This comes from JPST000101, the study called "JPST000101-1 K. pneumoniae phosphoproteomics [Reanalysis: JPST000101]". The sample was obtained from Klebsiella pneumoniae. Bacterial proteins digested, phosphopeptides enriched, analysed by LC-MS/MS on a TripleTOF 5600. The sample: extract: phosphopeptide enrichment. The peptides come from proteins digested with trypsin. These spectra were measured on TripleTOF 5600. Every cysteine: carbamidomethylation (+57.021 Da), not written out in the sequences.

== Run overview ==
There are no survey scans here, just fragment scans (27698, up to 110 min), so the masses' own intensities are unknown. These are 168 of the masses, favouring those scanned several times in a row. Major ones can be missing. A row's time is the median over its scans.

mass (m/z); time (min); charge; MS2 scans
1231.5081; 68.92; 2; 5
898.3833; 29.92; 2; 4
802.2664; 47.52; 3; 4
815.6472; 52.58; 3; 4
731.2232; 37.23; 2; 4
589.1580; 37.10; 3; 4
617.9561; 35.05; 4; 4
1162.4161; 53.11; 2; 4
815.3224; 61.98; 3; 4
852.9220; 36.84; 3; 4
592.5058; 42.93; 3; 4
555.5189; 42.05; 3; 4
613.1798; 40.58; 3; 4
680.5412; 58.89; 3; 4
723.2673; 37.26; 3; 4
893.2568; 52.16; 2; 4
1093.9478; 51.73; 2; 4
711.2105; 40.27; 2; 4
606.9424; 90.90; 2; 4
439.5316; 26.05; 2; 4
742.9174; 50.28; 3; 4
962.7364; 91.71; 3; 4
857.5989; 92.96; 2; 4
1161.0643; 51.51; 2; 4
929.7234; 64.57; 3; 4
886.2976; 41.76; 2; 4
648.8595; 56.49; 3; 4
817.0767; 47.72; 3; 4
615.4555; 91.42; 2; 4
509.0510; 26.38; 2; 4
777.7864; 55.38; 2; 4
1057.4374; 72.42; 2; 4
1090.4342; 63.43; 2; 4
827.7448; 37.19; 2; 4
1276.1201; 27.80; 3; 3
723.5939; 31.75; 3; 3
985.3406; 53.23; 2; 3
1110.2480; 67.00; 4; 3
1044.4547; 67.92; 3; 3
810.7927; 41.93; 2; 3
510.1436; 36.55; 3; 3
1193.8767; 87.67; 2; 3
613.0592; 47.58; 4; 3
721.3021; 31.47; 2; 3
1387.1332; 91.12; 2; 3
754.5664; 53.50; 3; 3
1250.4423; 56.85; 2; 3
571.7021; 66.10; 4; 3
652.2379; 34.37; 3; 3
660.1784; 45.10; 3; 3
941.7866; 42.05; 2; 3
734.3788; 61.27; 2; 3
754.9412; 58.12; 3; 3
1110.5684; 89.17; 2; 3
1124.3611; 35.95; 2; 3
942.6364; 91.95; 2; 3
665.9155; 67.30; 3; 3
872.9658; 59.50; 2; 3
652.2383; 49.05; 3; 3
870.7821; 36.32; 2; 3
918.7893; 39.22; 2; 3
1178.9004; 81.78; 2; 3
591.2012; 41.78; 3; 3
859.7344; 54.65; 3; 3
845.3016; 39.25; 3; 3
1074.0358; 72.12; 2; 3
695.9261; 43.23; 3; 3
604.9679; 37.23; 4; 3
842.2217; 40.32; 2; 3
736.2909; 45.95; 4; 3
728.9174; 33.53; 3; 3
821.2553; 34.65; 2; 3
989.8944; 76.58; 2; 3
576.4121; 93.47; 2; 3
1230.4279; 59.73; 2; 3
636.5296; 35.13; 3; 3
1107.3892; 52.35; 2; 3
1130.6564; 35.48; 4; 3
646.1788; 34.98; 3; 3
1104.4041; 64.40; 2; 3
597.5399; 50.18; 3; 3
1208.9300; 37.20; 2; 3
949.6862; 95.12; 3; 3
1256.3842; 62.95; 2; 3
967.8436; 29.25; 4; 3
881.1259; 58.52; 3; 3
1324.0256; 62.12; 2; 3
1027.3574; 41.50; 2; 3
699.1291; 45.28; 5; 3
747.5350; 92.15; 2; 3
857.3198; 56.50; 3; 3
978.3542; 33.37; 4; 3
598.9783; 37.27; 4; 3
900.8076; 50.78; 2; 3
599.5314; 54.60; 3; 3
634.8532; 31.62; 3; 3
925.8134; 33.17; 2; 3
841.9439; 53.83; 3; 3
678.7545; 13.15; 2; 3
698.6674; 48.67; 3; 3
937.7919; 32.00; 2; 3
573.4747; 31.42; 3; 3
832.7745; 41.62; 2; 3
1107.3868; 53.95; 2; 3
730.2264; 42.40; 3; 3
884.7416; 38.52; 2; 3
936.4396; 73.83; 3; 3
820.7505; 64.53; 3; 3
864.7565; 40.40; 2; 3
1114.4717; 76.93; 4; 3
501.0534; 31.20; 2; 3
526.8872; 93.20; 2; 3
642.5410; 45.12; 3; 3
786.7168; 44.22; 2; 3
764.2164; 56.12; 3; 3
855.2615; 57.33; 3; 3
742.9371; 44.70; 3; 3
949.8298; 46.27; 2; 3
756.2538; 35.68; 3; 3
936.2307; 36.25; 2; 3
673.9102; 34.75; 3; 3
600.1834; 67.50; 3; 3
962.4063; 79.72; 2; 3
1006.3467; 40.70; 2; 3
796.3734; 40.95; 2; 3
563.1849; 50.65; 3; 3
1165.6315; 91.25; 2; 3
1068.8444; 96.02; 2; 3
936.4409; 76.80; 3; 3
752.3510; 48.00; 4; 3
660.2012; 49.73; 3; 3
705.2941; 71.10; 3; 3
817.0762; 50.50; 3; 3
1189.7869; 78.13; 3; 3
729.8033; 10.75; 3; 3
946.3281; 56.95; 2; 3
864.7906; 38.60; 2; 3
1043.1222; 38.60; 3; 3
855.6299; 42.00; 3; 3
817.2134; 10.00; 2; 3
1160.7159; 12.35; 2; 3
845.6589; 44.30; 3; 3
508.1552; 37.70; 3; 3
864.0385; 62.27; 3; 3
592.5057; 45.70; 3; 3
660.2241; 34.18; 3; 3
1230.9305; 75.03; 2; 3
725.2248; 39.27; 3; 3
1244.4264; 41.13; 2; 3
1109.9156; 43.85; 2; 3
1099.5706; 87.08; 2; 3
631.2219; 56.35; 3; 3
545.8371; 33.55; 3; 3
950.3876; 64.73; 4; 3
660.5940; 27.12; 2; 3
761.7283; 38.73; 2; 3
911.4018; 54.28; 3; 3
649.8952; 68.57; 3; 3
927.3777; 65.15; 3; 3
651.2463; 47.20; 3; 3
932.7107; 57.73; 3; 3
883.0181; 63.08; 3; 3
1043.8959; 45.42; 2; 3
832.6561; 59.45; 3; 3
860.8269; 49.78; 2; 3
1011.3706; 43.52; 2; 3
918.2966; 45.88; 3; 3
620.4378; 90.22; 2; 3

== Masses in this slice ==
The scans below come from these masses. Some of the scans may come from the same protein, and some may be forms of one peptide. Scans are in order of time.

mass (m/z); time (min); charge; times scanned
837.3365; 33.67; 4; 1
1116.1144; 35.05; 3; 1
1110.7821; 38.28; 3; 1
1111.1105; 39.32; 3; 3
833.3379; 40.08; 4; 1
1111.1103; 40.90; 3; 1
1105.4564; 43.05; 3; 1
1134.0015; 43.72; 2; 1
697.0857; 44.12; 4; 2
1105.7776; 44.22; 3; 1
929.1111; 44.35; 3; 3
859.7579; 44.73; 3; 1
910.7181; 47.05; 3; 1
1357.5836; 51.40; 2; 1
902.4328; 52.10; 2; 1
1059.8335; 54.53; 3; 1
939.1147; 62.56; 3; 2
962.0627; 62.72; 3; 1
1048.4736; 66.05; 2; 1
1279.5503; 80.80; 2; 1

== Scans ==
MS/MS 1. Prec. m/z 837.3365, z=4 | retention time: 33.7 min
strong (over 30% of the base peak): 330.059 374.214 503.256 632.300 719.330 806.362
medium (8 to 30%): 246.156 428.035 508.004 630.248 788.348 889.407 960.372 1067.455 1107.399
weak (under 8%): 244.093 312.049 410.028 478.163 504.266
Rank 1: NASNDQSGEGM(+15.99)LGAGTGMDANGNGGNM(+15.99)SSEEQAR - weak / NASNDQSGEGM(+15.99)LGAGTGM(+15.99)DANGNGGNMSSEEQAR - very weak / NASNDQSGEGMLGAGTGM(+15.99)DANGNGGNM(+15.99)SSEEQAR - very weak
The peaks do not settle the modification site.
From: Peptidoglycan-associated lipoprotein (pal, W9BFA7)
Assignments (best match): y7+ at 806.36 | y6+ at 719.33 | y4+ at 503.26 | y3+ at 374.21 | y5+ at 632.30 | y2+ at 246.16 | y7-H2O+ at 788.35 | b11+ at 1107.40 | y9+ at 1067.46 | b10+ at 960.37 | b6+ at 630.25 | internal-DQ at 244.09

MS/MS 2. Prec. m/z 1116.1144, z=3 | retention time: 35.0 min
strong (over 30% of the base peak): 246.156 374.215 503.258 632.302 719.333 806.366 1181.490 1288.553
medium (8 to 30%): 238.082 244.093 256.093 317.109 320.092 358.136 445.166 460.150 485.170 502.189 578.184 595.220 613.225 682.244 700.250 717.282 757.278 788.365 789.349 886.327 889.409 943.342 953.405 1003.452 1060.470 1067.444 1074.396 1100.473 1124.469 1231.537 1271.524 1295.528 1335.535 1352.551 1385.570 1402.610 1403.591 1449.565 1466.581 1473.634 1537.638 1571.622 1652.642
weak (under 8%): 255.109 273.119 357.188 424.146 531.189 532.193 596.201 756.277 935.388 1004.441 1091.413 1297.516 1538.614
Rank 1: NASNDQSGEGMLGAGTGM(+15.99)DANGNGGNM(+15.99)SSEEQAR - strong / NASNDQSGEGM(+15.99)LGAGTGMDANGNGGNM(+15.99)SSEEQAR - very weak
The peaks do not settle the modification site.
From: Peptidoglycan-associated lipoprotein (pal, W9BFA7)
Assignments (best match): y7+ at 806.37 | y6+ at 719.33 | y4+ at 503.26 | y3+ at 374.22 | y11+ at 1181.49 | y5+ at 632.30 | y2+ at 246.16 | y13-CH4SO+ at 1288.55 | y10-CH4SO+ at 1060.47 | y13+ at 1352.55 | y8+ at 953.41 | y14+ at 1466.58 | y10+ at 1124.47 | y9+ at 1067.44 | y9-CH4SO+ at 1003.45 | internal-DQ at 244.09 | y12-CH4SO+ at 1231.54 | b5+ at 502.19 | y12+ at 1295.53 | internal-GM(+15.99)D at 320.09 | y7-H2O+ at 788.37 | y13-NH3+ at 1335.54 | b7-NH3+ at 700.25 | b7+ at 717.28 | y15-CH4SO+ at 1473.63 | b6-NH3+ at 613.23 | internal-SND at 317.11 | y14-NH3+ at 1449.57 | y7-NH3+ at 789.35 | b10-NH3+ at 943.34 | b3-NH3+ at 256.09 | b9-NH3+ at 886.33 | internal-SNDQ at 445.17 | y16+ at 1652.64 | b8-NH3+ at 757.28 | b5-NH3+ at 485.17 | y15+ at 1537.64 | internal-NDQ at 358.14 | b11+ at 1091.41 | b3+ at 273.12 | y3-NH3+ at 357.19 | b3-H2O+ at 255.11 | y8-H2O+ at 935.39

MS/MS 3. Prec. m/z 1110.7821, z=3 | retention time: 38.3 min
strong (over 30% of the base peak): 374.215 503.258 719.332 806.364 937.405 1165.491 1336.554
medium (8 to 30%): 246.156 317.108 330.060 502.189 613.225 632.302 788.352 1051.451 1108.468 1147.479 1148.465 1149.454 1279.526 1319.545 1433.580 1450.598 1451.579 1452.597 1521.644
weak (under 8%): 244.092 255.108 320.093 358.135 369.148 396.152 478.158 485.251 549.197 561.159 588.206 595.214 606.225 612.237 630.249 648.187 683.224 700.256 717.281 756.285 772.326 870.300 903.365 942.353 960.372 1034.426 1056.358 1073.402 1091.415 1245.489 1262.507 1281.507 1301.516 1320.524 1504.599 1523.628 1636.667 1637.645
Against scan 2, this peptide measures about 16.00 Da lighter. Shared peaks include that scan's b7+, b11+, y2+, y3+, y4+, y5+, y6+ and y7+. Shifted by that mass: scan 2's y8+ to 937.41, y9+ to 1051.45, y10+ to 1108.47, y11+ to 1165.49, y12+ to 1279.53.
Rank 1: NASNDQSGEGMLGAGTGM(+15.99)DANGNGGNMSSEEQAR - strong / NASNDQSGEGM(+15.99)LGAGTGMDANGNGGNMSSEEQAR - very weak
The peaks do not settle the modification site.
From: Peptidoglycan-associated lipoprotein (pal, W9BFA7)
Assignments (best match): y7+ at 806.36 | y11+ at 1165.49 | y6+ at 719.33 | y8+ at 937.41 | y4+ at 503.26 | y3+ at 374.22 | y13+ at 1336.55 | y5+ at 632.30 | y10+ at 1108.47 | y14+ at 1450.60 | y9+ at 1051.45 | y2+ at 246.16 | y12+ at 1279.53 | y14-NH3+ at 1433.58 | y15+ at 1521.64 | y11-NH3+ at 1148.47 | b5+ at 502.19 | y7-H2O+ at 788.35 | y11-H2O+ at 1147.48 | internal-SND at 317.11 | b6-NH3+ at 613.23 | y12-NH3+ at 1262.51 | y15-NH3+ at 1504.60 | y9-NH3+ at 1034.43 | y16+ at 1636.67 | b11-H2O+ at 1073.40 | b6+ at 630.25 | b7-NH3+ at 700.26 | b11+ at 1091.42 | b3-H2O+ at 255.11 | internal-GM(+15.99)D at 320.09 | y4-H2O+ at 485.25 | internal-NDQ at 358.14 | b10-H2O+ at 942.35 | b10+ at 960.37 | b8-H2O+ at 756.29 | internal-DQ at 244.09 | b6-H2O+ at 612.24 | b7+ at 717.28

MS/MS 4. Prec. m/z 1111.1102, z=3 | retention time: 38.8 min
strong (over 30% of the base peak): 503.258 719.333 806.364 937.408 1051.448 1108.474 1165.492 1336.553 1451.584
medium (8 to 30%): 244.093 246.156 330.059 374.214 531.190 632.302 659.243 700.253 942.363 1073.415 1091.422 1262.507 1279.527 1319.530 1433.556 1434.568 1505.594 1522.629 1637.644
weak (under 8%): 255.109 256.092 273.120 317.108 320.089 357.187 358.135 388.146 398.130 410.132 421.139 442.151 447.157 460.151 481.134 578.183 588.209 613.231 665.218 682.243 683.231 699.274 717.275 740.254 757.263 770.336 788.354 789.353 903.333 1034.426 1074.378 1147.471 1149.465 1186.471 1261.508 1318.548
Compared with scan 3, this peptide measures about 0.98 Da heavier. Shared peaks include that scan's y6+, y7+, y8+, y9+, y10+, y11+, y12+ and y13+. Shifted by that mass: that scan's y14+ to 1451.58, y15+ to 1522.63, y16+ to 1637.64.
Rank 1: NASNDQSGEGMLGAGTGM(+15.99)DAN(+0.98)GNGGNMSSEEQAR - very strong
From: Peptidoglycan-associated lipoprotein (pal, W9BFA7)
Assignments: y7+ at 806.36 | y11+ at 1165.49 | y6+ at 719.33 | y8+ at 937.41 | y14+ at 1451.58 | y4+ at 503.26 | y13+ at 1336.55 | y9+ at 1051.45 | y10+ at 1108.47 | y5+ at 632.30 | y3+ at 374.21 | y12+ at 1279.53 | y2+ at 246.16 | y14-NH3+ at 1434.57 | y13-NH3+ at 1319.53 | y15+ at 1522.63 | y16+ at 1637.64 | y14-H2O+ at 1433.56 | b7-NH3+ at 700.25 | y15-NH3+ at 1505.59 | y12-NH3+ at 1262.51 | internal-DQ at 244.09 | b10-H2O+ at 942.36 | internal-GM(+15.99)D at 320.09 | b7+ at 717.28 | y11-H2O+ at 1147.47 | internal-SND at 317.11 | b3-H2O+ at 255.11 | b11-NH3+ at 1074.38 | y7-H2O+ at 788.35 | internal-NDQ at 358.14 | y24++ at 1186.47 | y13-H2O+ at 1318.55 | internal-TGM(+15.99)D at 421.14 | y3-NH3+ at 357.19 | y9-NH3+ at 1034.43 | b3-NH3+ at 256.09 | b7-H2O+ at 699.27 | b3+ at 273.12 | internal-ASND at 388.15 | b13+ at 1261.51 | b9+ at 903.33

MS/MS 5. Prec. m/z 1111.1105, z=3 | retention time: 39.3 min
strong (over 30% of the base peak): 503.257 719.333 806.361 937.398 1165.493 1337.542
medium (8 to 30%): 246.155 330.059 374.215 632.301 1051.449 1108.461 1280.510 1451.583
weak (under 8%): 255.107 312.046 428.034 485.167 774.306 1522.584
Rank 1: NASNDQSGEGM(+15.99)LGAGTGMDANGN(+0.98)GGNMSSEEQAR - weak / NASNDQSGEGMLGAGTGM(+15.99)DANGN(+0.98)GGNMSSEEQAR - weak
The peaks do not settle the modification site.
From: Peptidoglycan-associated lipoprotein (pal, W9BFA7)
Assignments (best match): y7+ at 806.36 | y11+ at 1165.49 | y13+ at 1337.54 | y6+ at 719.33 | y8+ at 937.40 | y4+ at 503.26 | y12+ at 1280.51 | y10+ at 1108.46 | y3+ at 374.22 | y5+ at 632.30 | y14+ at 1451.58 | y2+ at 246.16 | y9+ at 1051.45 | b8+ at 774.31 | b5-NH3+ at 485.17 | b3-H2O+ at 255.11

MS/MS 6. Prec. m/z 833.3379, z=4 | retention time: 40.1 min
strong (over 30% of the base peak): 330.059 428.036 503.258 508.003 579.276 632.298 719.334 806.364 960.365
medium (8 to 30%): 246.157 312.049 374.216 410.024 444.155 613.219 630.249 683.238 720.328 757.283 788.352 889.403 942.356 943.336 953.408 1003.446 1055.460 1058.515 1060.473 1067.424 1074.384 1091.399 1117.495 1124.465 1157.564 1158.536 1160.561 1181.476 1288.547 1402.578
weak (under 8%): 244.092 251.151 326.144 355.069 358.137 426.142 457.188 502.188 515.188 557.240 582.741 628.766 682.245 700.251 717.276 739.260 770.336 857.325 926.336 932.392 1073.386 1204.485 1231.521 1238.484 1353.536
Same neutral mass as scan 3, at another charge, but 2 min later. A modification may sit on another residue here, which would move the fragments between the two sites. Shared peaks include that scan's b10+, b11+, y2+, y3+, y4+, y5+, y6+ and y7+.
Rank 1: NASNDQSGEGMLGAGTGMDANGNGGNM(+15.99)SSEEQAR - strong
From: Peptidoglycan-associated lipoprotein (pal, W9BFA7)
Assignments: y7+ at 806.36 | y6+ at 719.33 | y4+ at 503.26 | b10+ at 960.37 | y5+ at 632.30 | y2+ at 246.16 | y8+ at 953.41 | y3+ at 374.22 | y11-CH4SO+ at 1117.50 | y11+ at 1181.48 | y8-CH4SO+ at 889.40 | b11+ at 1091.40 | y7-H2O+ at 788.35 | y13-CH4SO+ at 1288.55 | b11-NH3+ at 1074.38 | y9-CH4SO+ at 1003.45 | y10+ at 1124.47 | b6+ at 630.25 | b6-NH3+ at 613.22 | b8-NH3+ at 757.28 | b10-H2O+ at 942.36 | b10-NH3+ at 943.34 | y9+ at 1067.42 | b7+ at 717.28 | b11-H2O+ at 1073.39 | b5+ at 502.19 | b12+ at 1204.49 | b7-NH3+ at 700.25 | y11-NH3++ at 582.74 | internal-DQ at 244.09 | internal-NDQ at 358.14

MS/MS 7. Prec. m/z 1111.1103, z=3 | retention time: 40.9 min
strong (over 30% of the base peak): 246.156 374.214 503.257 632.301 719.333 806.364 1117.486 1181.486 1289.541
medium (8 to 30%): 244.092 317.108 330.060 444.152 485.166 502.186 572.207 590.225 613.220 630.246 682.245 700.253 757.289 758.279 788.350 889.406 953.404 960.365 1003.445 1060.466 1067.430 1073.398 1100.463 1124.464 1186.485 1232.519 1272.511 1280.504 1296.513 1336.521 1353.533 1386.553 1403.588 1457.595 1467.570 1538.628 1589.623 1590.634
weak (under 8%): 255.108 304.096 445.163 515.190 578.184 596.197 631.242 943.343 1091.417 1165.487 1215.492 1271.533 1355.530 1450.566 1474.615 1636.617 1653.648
Same precursor as scan 4, but 2 min later. A modification may sit on another residue here, which would move the fragments between the two sites. The peaks in common include that scan's y2+, y3+, y4+, y5+, y6+, y7+ and y24++.
Rank 1: NASNDQSGEGMLGAGTGMDANGN(+0.98)GGNM(+15.99)SSEEQAR - very strong
From: Peptidoglycan-associated lipoprotein (pal, W9BFA7)
Assignments: y7+ at 806.36 | y4+ at 503.26 | y6+ at 719.33 | y11-CH4SO+ at 1117.49 | y3+ at 374.21 | y11+ at 1181.49 | y5+ at 632.30 | y13-CH4SO+ at 1289.54 | y2+ at 246.16 | y13+ at 1353.53 | y10-CH4SO+ at 1060.47 | y8-CH4SO+ at 889.41 | y8+ at 953.40 | y12+ at 1296.51 | y10+ at 1124.46 | y12-CH4SO+ at 1232.52 | y14+ at 1467.57 | y7-H2O+ at 788.35 | y14-CH4SO+ at 1403.59 | y9-CH4SO+ at 1003.45 | b7-NH3+ at 700.25 | internal-DQ at 244.09 | b6+ at 630.25 | b10+ at 960.37 | b5+ at 502.19 | b6-NH3+ at 613.22 | internal-SND at 317.11 | b11-H2O+ at 1073.40 | b5-NH3+ at 485.17 | y24++ at 1186.49 | y16+ at 1653.65 | internal-GMD at 304.10 | b10-NH3+ at 943.34 | y15-CH4SO+ at 1474.62 | b3-H2O+ at 255.11 | y16-NH3+ at 1636.62

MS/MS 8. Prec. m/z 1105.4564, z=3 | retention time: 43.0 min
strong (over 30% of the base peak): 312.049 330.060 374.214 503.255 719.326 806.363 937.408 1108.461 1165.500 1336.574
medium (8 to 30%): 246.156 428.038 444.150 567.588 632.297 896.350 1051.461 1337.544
Against scan 6, the neutral mass is about 15.98 Da lighter. The peaks in common include that scan's y2+, y3+, y4+, y5+, y6+ and y7+. Moved by the same mass: scan 6's y9+ to 1051.46, y11+ to 1165.50.
Rank 1: NASNDQSGEGMLGAGTGMDANGNGGNMSSEEQAR - strong
From: Peptidoglycan-associated lipoprotein (pal, W9BFA7)
Assignments: y7+ at 806.36 | y6+ at 719.33 | y11+ at 1165.50 | y13+ at 1336.57 | y10+ at 1108.46 | y4+ at 503.26 | y8+ at 937.41 | y3+ at 374.21 | y9+ at 1051.46 | y2+ at 246.16 | y5+ at 632.30

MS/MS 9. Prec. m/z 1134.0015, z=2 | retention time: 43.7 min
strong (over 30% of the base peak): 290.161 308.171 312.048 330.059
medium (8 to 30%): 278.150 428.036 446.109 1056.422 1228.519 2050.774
Rank 1: GIHPNYDEITATCSCGNVMK - weak
From: Large ribosomal subunit protein bL31 (rpmE, A6TGC6), if the peptide is right
Assignments: b3-H2O+ at 290.16 | b3+ at 308.17 | y11+ at 1228.52 | y9+ at 1056.42 | y2+ at 278.15

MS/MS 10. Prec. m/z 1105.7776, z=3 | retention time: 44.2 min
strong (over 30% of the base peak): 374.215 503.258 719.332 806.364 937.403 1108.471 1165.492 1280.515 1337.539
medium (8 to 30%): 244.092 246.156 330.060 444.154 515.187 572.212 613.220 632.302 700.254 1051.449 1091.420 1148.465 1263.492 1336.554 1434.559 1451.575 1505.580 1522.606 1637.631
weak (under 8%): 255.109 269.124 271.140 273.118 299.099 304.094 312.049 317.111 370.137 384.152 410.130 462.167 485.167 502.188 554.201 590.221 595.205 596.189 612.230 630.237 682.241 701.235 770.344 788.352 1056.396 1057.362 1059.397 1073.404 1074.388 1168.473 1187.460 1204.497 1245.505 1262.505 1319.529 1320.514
Relative to scan 8, this peptide measures about 0.96 Da heavier. Shared peaks include scan 8's y4+, y5+, y6+, y7+, y8+, y9+, y10+ and y11+. Moved by the same mass: that scan's y13+ to 1337.54.
Rank 1: NASNDQSGEGMLGAGTGMDANGN(+0.98)GGNMSSEEQAR - very strong
From: Peptidoglycan-associated lipoprotein (pal, W9BFA7)
Assignments: y7+ at 806.36 | y11+ at 1165.49 | y6+ at 719.33 | y13+ at 1337.54 | y8+ at 937.40 | y4+ at 503.26 | y3+ at 374.22 | y12+ at 1280.52 | y10+ at 1108.47 | y5+ at 632.30 | y2+ at 246.16 | y14+ at 1451.58 | y9+ at 1051.45 | y15+ at 1522.61 | y16+ at 1637.63 | y12-NH3+ at 1263.49 | y14-NH3+ at 1434.56 | y15-NH3+ at 1505.58 | b7-NH3+ at 700.25 | b6-NH3+ at 613.22 | y11-NH3+ at 1148.47 | internal-DQ at 244.09 | b11-NH3+ at 1074.39 | y7-H2O+ at 788.35 | y13-H2O+ at 1319.53 | y13-NH3+ at 1320.51 | b5+ at 502.19 | internal-SND at 317.11 | b11-H2O+ at 1073.40 | b5-NH3+ at 485.17 | internal-GMD at 304.09 | b12+ at 1204.50 | b3+ at 273.12 | b3-H2O+ at 255.11 | y12-H2O+ at 1262.51 | b12-NH3+ at 1187.46 | internal-SND-H2O at 299.10 | b4-NH3+ at 370.14 | b6-H2O+ at 612.23

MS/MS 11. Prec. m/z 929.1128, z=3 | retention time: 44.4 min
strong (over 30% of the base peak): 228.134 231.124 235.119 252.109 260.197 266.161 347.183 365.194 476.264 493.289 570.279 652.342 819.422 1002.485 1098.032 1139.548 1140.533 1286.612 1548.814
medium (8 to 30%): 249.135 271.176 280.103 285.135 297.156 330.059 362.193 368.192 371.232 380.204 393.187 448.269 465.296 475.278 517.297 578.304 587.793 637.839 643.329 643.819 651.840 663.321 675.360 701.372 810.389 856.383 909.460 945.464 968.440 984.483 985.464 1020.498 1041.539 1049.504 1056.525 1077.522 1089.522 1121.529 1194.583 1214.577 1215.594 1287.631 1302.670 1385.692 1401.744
Rank 1: KHNLPHNSLNFVFHGGS(+79.97)GSSAQEIK - strong
From: Fructose-bisphosphate aldolase (fbaA_1, A0A2V3KFD2)
Assignments: y11-H3PO4+ at 1002.49 | y12-H3PO4+ at 1139.55 | b4+ at 493.29 | y2+ at 260.20 | internal-HN at 252.11 | y13-H3PO4+ at 1286.61 | b2+ at 266.16 | y12-H3PO4++ at 570.28 | y8+ at 819.42 | internal-PH at 235.12 | internal-NL at 228.13 | y21-H3PO4++ at 1098.03 | b4-NH3+ at 476.26 | internal-HNL at 365.19 | b11++ isotope at 652.34 | b13+ at 1548.81 | y10-H3PO4+ at 945.46 | b11++ at 651.84 | b10++ at 578.30 | y3-H2O+ at 371.23 | b4-H2O+ at 475.28 | b3-H2O+ at 362.19 | a4+ at 465.30 | b12+ at 1401.74 | internal-FH at 285.14 | b23-H3PO4++ at 1214.58 | y20-H3PO4++ at 1049.50 | y14-H3PO4+ at 1385.69 | y4+ at 517.30 | b2-NH3+ at 249.14 | b3+ at 380.20 | b11-NH3++ at 643.33 | b12++ at 701.37 | y6+ at 675.36 | internal-PHNSLN at 663.32 | b11+ at 1302.67

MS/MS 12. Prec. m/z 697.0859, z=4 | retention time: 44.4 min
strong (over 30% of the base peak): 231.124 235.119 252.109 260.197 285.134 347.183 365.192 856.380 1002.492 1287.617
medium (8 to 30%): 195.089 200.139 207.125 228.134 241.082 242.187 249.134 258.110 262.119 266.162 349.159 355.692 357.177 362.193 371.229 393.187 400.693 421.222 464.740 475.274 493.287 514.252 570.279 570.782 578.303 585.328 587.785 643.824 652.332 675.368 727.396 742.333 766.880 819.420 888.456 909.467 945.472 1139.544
Same neutral mass as scan 11, in a different charge state and at about the same time. Shared peaks include that scan's b2+, b4+, b10++, y2+, y6+ and y8+.
Rank 1: KHNLPHNSLNFVFHGGS(+79.97)GSSAQEIK - strong / KHNLPHNSLNFVFHGGSGS(+79.97)SAQEIK - very weak
The peaks do not settle the modification site.
From: Fructose-bisphosphate aldolase (fbaA_1, A0A2V3KFD2)
Assignments (best match): y11-H3PO4+ at 1002.49 | internal-HGG at 252.11 | y2+ at 260.20 | internal-HNL at 365.19 | y3-H2O+ at 371.23 | b10++ at 578.30 | y8+ at 819.42 | b4+ at 493.29 | y10-H3PO4+ at 945.47 | b2+ at 266.16 | y12-H3PO4++ isotope at 570.78 | y12-H3PO4+ at 1139.54 | b8++ at 464.74 | y12-H3PO4++ at 570.28 | b6+ at 727.40 | b2-NH3+ at 249.13 | y6+ at 675.37 | y15-H3PO4++ at 766.88 | y14++ at 742.33 | internal-PHN at 349.16 | b4-H2O+ at 475.27 | b7++ at 421.22 | y2-H2O+ at 242.19 | b6-NH3++ at 355.69 | b3-H2O+ at 362.19

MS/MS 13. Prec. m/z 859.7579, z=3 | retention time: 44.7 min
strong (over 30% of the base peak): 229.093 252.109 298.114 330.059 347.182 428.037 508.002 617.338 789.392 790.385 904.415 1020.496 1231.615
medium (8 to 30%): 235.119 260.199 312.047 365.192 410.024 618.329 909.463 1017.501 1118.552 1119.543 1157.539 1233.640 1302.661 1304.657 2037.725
Rank 1: HNLPHNSLNFVFHGGSGSSAQEIK - weak
From: Fructose-bisphosphate aldolase (fbaA_1, A0A2V3KFD2), if the peptide is right
Assignments: b3-H2O+ at 347.18 | b2+ at 252.11 | y11+ at 1020.50 | y12+ at 1157.54 | b3+ at 365.19 | y2+ at 260.20

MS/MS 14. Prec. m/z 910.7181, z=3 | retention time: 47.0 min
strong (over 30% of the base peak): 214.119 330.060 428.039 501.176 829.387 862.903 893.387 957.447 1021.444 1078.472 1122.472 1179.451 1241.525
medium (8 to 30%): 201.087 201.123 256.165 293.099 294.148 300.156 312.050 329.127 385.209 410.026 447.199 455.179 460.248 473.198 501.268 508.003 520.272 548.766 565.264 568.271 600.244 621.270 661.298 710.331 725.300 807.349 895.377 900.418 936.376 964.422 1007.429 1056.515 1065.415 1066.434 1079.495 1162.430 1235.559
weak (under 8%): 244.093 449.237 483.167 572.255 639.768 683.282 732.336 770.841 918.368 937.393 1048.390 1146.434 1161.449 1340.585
Rank 1: NVGSFDNSDENVGSGMVGAPACGDVM(+15.99)K - strong
From: Iron-sulfur cluster assembly scaffold protein IscU (iscU, A0A927DKX4)
Assignments: y8+ at 893.39 | y8-CH4SO+ at 829.39 | y10+ at 1021.44 | internal-PACGD at 501.18 | y10-CH4SO+ at 957.45 | b2+ at 214.12 | b11+ at 1179.45 | y6+ at 725.30 | y8++ at 447.20 | b10+ at 1065.42 | y6-CH4SO+ at 661.30 | b9+ at 936.38 | y2+ at 294.15 | y11-CH4SO+ at 1056.52 | y9-CH4SO+ at 900.42 | y9+ at 964.42 | y5-CH4SO+ at 501.27 | internal-PACGDV at 600.24 | b11-NH3+ at 1162.43 | y5+ at 565.26 | internal-PAC at 329.13 | b9-H2O+ at 918.37 | b11-H2O+ at 1161.45 | b10-NH3+ at 1048.39 | y7-CH4SO+ at 732.34

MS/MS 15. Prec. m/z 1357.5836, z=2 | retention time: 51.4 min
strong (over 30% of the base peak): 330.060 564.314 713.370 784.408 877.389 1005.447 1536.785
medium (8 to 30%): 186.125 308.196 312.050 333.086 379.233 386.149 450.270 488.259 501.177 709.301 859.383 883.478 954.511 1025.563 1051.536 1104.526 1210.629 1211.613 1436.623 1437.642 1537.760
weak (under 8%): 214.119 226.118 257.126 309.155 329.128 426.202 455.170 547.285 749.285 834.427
Compared with scan 14, this peptide measures about 15.98 Da lighter. Shared peaks include that scan's b2+. Shifted by that mass: scan 14's y8+ to 877.39, y10+ to 1005.45.
Rank 1: NVGSFDNSDENVGSGMVGAPACGDVMK - weak
From: Iron-sulfur cluster assembly scaffold protein IscU (iscU, A0A927DKX4), if the peptide is right
Assignments: y8+ at 877.39 | y10+ at 1005.45 | internal-PACGD at 501.18 | y6+ at 709.30 | internal-CGD at 333.09 | y8-H2O+ at 859.38 | y15+ at 1436.62 | y11+ at 1104.53 | a2+ at 186.13 | internal-PACG at 386.15 | internal-PAC at 329.13 | b2+ at 214.12 | internal-GAP at 226.12

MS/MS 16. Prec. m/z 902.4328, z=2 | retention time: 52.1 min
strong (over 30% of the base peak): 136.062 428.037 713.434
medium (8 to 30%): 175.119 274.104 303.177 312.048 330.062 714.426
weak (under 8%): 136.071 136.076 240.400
Rank 1: SADASLADMNDPSLIGAR - weak
From: Uroporphyrinogen-III C-methyltransferase (ETE60_21850, A0A483L3N4), if the peptide is right
Assignments: y7+ at 713.43 | b3+ at 274.10 | y3+ at 303.18 | y1+ at 175.12

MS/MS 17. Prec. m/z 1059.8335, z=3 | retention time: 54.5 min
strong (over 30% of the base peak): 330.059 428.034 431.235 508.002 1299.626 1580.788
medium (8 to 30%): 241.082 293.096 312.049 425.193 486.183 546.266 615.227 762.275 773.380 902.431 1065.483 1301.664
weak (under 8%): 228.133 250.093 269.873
Rank 1: TWHVTYGGYTSDTQPALPSNVELNN(+0.98)GAQR - strong
From: Outer-membrane lipoprotein LolB (lolB, A6TAP1)
Assignments: y4+ at 431.24 | y12+ at 1299.63 | y15+ at 1580.79 | b8+ at 902.43 | b3+ at 425.19 | b9+ at 1065.48 | y7+ at 773.38 | y5+ at 546.27 | internal-LN at 228.13

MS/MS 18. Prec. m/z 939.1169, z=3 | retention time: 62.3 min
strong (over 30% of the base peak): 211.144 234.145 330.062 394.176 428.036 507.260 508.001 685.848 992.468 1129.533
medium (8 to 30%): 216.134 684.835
Rank 1: PLFSSHMIDLSEESLHENIEICSK - strong
From: Fructose-bisphosphate aldolase (fbaA_1, A0A2V3KFD2)
Assignments: y3+ at 394.18 | y9+ at 1129.53 | b2+ at 211.14 | y2+ at 234.15 | y8+ at 992.47 | y4+ at 507.26 | y2-H2O+ at 216.13

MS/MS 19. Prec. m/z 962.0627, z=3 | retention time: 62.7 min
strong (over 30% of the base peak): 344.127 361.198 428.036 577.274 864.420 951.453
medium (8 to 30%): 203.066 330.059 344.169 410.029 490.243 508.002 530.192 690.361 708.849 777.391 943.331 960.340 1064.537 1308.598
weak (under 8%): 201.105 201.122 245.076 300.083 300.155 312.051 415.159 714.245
Rank 1: LADNNDDDSPMDADSDELSSSISEWR - strong
From: Uroporphyrinogen-III C-methyltransferase (ETE60_21850, A0A483L3N4)
Assignments: y8+ at 951.45 | y2+ at 361.20 | y7+ at 864.42 | y4+ at 577.27 | internal-PMD at 344.13 | y9+ at 1064.54 | internal-PMDAD at 530.19 | y5+ at 690.36 | y2-NH3+ at 344.17 | y6+ at 777.39 | y3+ at 490.24 | b9-NH3+ at 943.33 | internal-DS at 203.07 | b9+ at 960.34 | y11+ at 1308.60 | internal-ADNN at 415.16 | b3+ at 300.16 | internal-LS at 201.12 | internal-DE at 245.08

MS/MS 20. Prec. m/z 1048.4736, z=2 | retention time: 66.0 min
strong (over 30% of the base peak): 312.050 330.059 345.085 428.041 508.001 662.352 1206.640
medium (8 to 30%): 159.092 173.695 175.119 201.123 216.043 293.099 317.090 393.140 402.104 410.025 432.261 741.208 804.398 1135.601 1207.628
Rank 1: TY(+79.97)GCGSAIASSSLVTEWVK - strong
From: Iron-sulfur cluster assembly scaffold protein IscU (iscU, A0A927DKX4)
Assignments: b2+ at 345.09 | y5+ at 662.35 | y11+ at 1206.64 | y10+ at 1135.60 | y3+ at 432.26 | a2+ at 317.09 | b3+ at 402.10 | imm. W at 159.09 | imm. Y(ph) at 216.04

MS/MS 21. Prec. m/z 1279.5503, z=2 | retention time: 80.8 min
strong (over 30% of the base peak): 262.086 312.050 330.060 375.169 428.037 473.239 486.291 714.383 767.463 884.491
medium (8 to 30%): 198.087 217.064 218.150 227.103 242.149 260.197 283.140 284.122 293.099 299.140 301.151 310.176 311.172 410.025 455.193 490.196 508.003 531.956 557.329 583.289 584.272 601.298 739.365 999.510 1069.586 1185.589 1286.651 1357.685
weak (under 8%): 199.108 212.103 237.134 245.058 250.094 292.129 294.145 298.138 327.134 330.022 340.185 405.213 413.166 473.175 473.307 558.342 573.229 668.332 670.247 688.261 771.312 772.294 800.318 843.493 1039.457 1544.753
Rank 1: M(+15.99)NIDTDT(+79.97)QWATWDGILQYYK - weak / M(+15.99)NIDT(+79.97)DTQWATWDGILQYYK - weak
The peaks do not settle the modification site.
From: Fructose-bisphosphate aldolase (fbaA_1, A0A2V3KFD2)
Assignments (best match): b3+ at 375.17 | b2+ at 262.09 | y5+ at 714.38 | y7+ at 884.49 | y3+ at 473.24 | y2+ at 310.18 | y11+ at 1357.69 | y4-NH3+ at 584.27 | y4+ at 601.30 | b3-CH4SO+ at 311.17 | y10+ at 1286.65 | b2-CH4SO+ at 198.09 | y9+ at 1185.59 | y8+ at 999.51 | y4-H2O+ at 583.29 | internal-QYY at 455.19 | b4+ at 490.20 | internal-LQY at 405.21 | b5-H2O+ at 573.23 | b6-H2O+ at 688.26 | b4-NH3+ at 473.18 | b2-NH3+ at 245.06

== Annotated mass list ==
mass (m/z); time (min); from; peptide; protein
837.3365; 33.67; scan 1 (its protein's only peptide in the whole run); NASNDQSGEGM(+15.99)LGAGTGMDANGNGGNM(+15.99)SSEEQAR (site uncertain); pal (rests on one peptide)
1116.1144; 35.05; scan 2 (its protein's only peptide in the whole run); NASNDQSGEGMLGAGTGM(+15.99)DANGNGGNM(+15.99)SSEEQAR (site uncertain); pal (rests on one peptide)
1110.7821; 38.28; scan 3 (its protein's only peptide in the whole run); NASNDQSGEGMLGAGTGM(+15.99)DANGNGGNMSSEEQAR (site uncertain); pal (rests on one peptide)
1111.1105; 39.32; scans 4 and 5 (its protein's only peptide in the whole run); NASNDQSGEGMLGAGTGM(+15.99)DAN(+0.98)GNGGNMSSEEQAR; pal (rests on one peptide)
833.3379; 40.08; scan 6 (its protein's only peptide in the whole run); NASNDQSGEGMLGAGTGMDANGNGGNM(+15.99)SSEEQAR; pal (rests on one peptide)
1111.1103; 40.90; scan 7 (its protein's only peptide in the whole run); NASNDQSGEGMLGAGTGMDANGN(+0.98)GGNM(+15.99)SSEEQAR; pal (rests on one peptide)
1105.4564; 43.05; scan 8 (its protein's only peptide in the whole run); NASNDQSGEGMLGAGTGMDANGNGGNMSSEEQAR; pal (rests on one peptide)
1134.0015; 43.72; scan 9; GIHPNYDEITATCSCGNVMK (uncertain); rpmE, if the peptide is right
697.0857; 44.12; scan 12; KHNLPHNSLNFVFHGGS(+79.97)GSSAQEIK (site uncertain); Fructose-bisphosphate aldolase (A0A2V3KFD2)
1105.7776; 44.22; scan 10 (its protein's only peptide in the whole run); NASNDQSGEGMLGAGTGMDANGN(+0.98)GGNMSSEEQAR; pal (rests on one peptide)
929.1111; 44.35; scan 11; KHNLPHNSLNFVFHGGS(+79.97)GSSAQEIK; Fructose-bisphosphate aldolase (A0A2V3KFD2)
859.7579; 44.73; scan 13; HNLPHNSLNFVFHGGSGSSAQEIK (uncertain); Fructose-bisphosphate aldolase (A0A2V3KFD2), if the peptide is right
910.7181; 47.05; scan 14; NVGSFDNSDENVGSGMVGAPACGDVM(+15.99)K; iscU
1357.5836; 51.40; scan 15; NVGSFDNSDENVGSGMVGAPACGDVMK (uncertain); iscU, if the peptide is right
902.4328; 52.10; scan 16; SADASLADMNDPSLIGAR (uncertain); Uroporphyrinogen-III C-methyltransferase (A0A483L3N4), if the peptide is right
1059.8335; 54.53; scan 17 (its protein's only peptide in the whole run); TWHVTYGGYTSDTQPALPSNVELNN(+0.98)GAQR; lolB (rests on one peptide)
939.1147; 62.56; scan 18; PLFSSHMIDLSEESLHENIEICSK; Fructose-bisphosphate aldolase (A0A2V3KFD2)
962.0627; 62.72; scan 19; LADNNDDDSPMDADSDELSSSISEWR; Uroporphyrinogen-III C-methyltransferase (A0A483L3N4)
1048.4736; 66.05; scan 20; TY(+79.97)GCGSAIASSSLVTEWVK; iscU
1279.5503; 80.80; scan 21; M(+15.99)NIDTDT(+79.97)QWATWDGILQYYK (site uncertain); Fructose-bisphosphate aldolase (A0A2V3KFD2)

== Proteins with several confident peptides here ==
- Scans 11, 12, 18 and 21: 3 peptides of Fructose-bisphosphate aldolase (fbaA_1, A0A2V3KFD2). These scans cover residues 137-160, 252-276 and 286-305 of its 359 residues. Scan 13 may belong here too.
- Scans 14 and 20: 2 peptides of Iron-sulfur cluster assembly scaffold protein IscU (iscU, A0A927DKX4). These scans cover residues 16-42 and 60-78 of its 128 residues. Scan 15 may belong here too.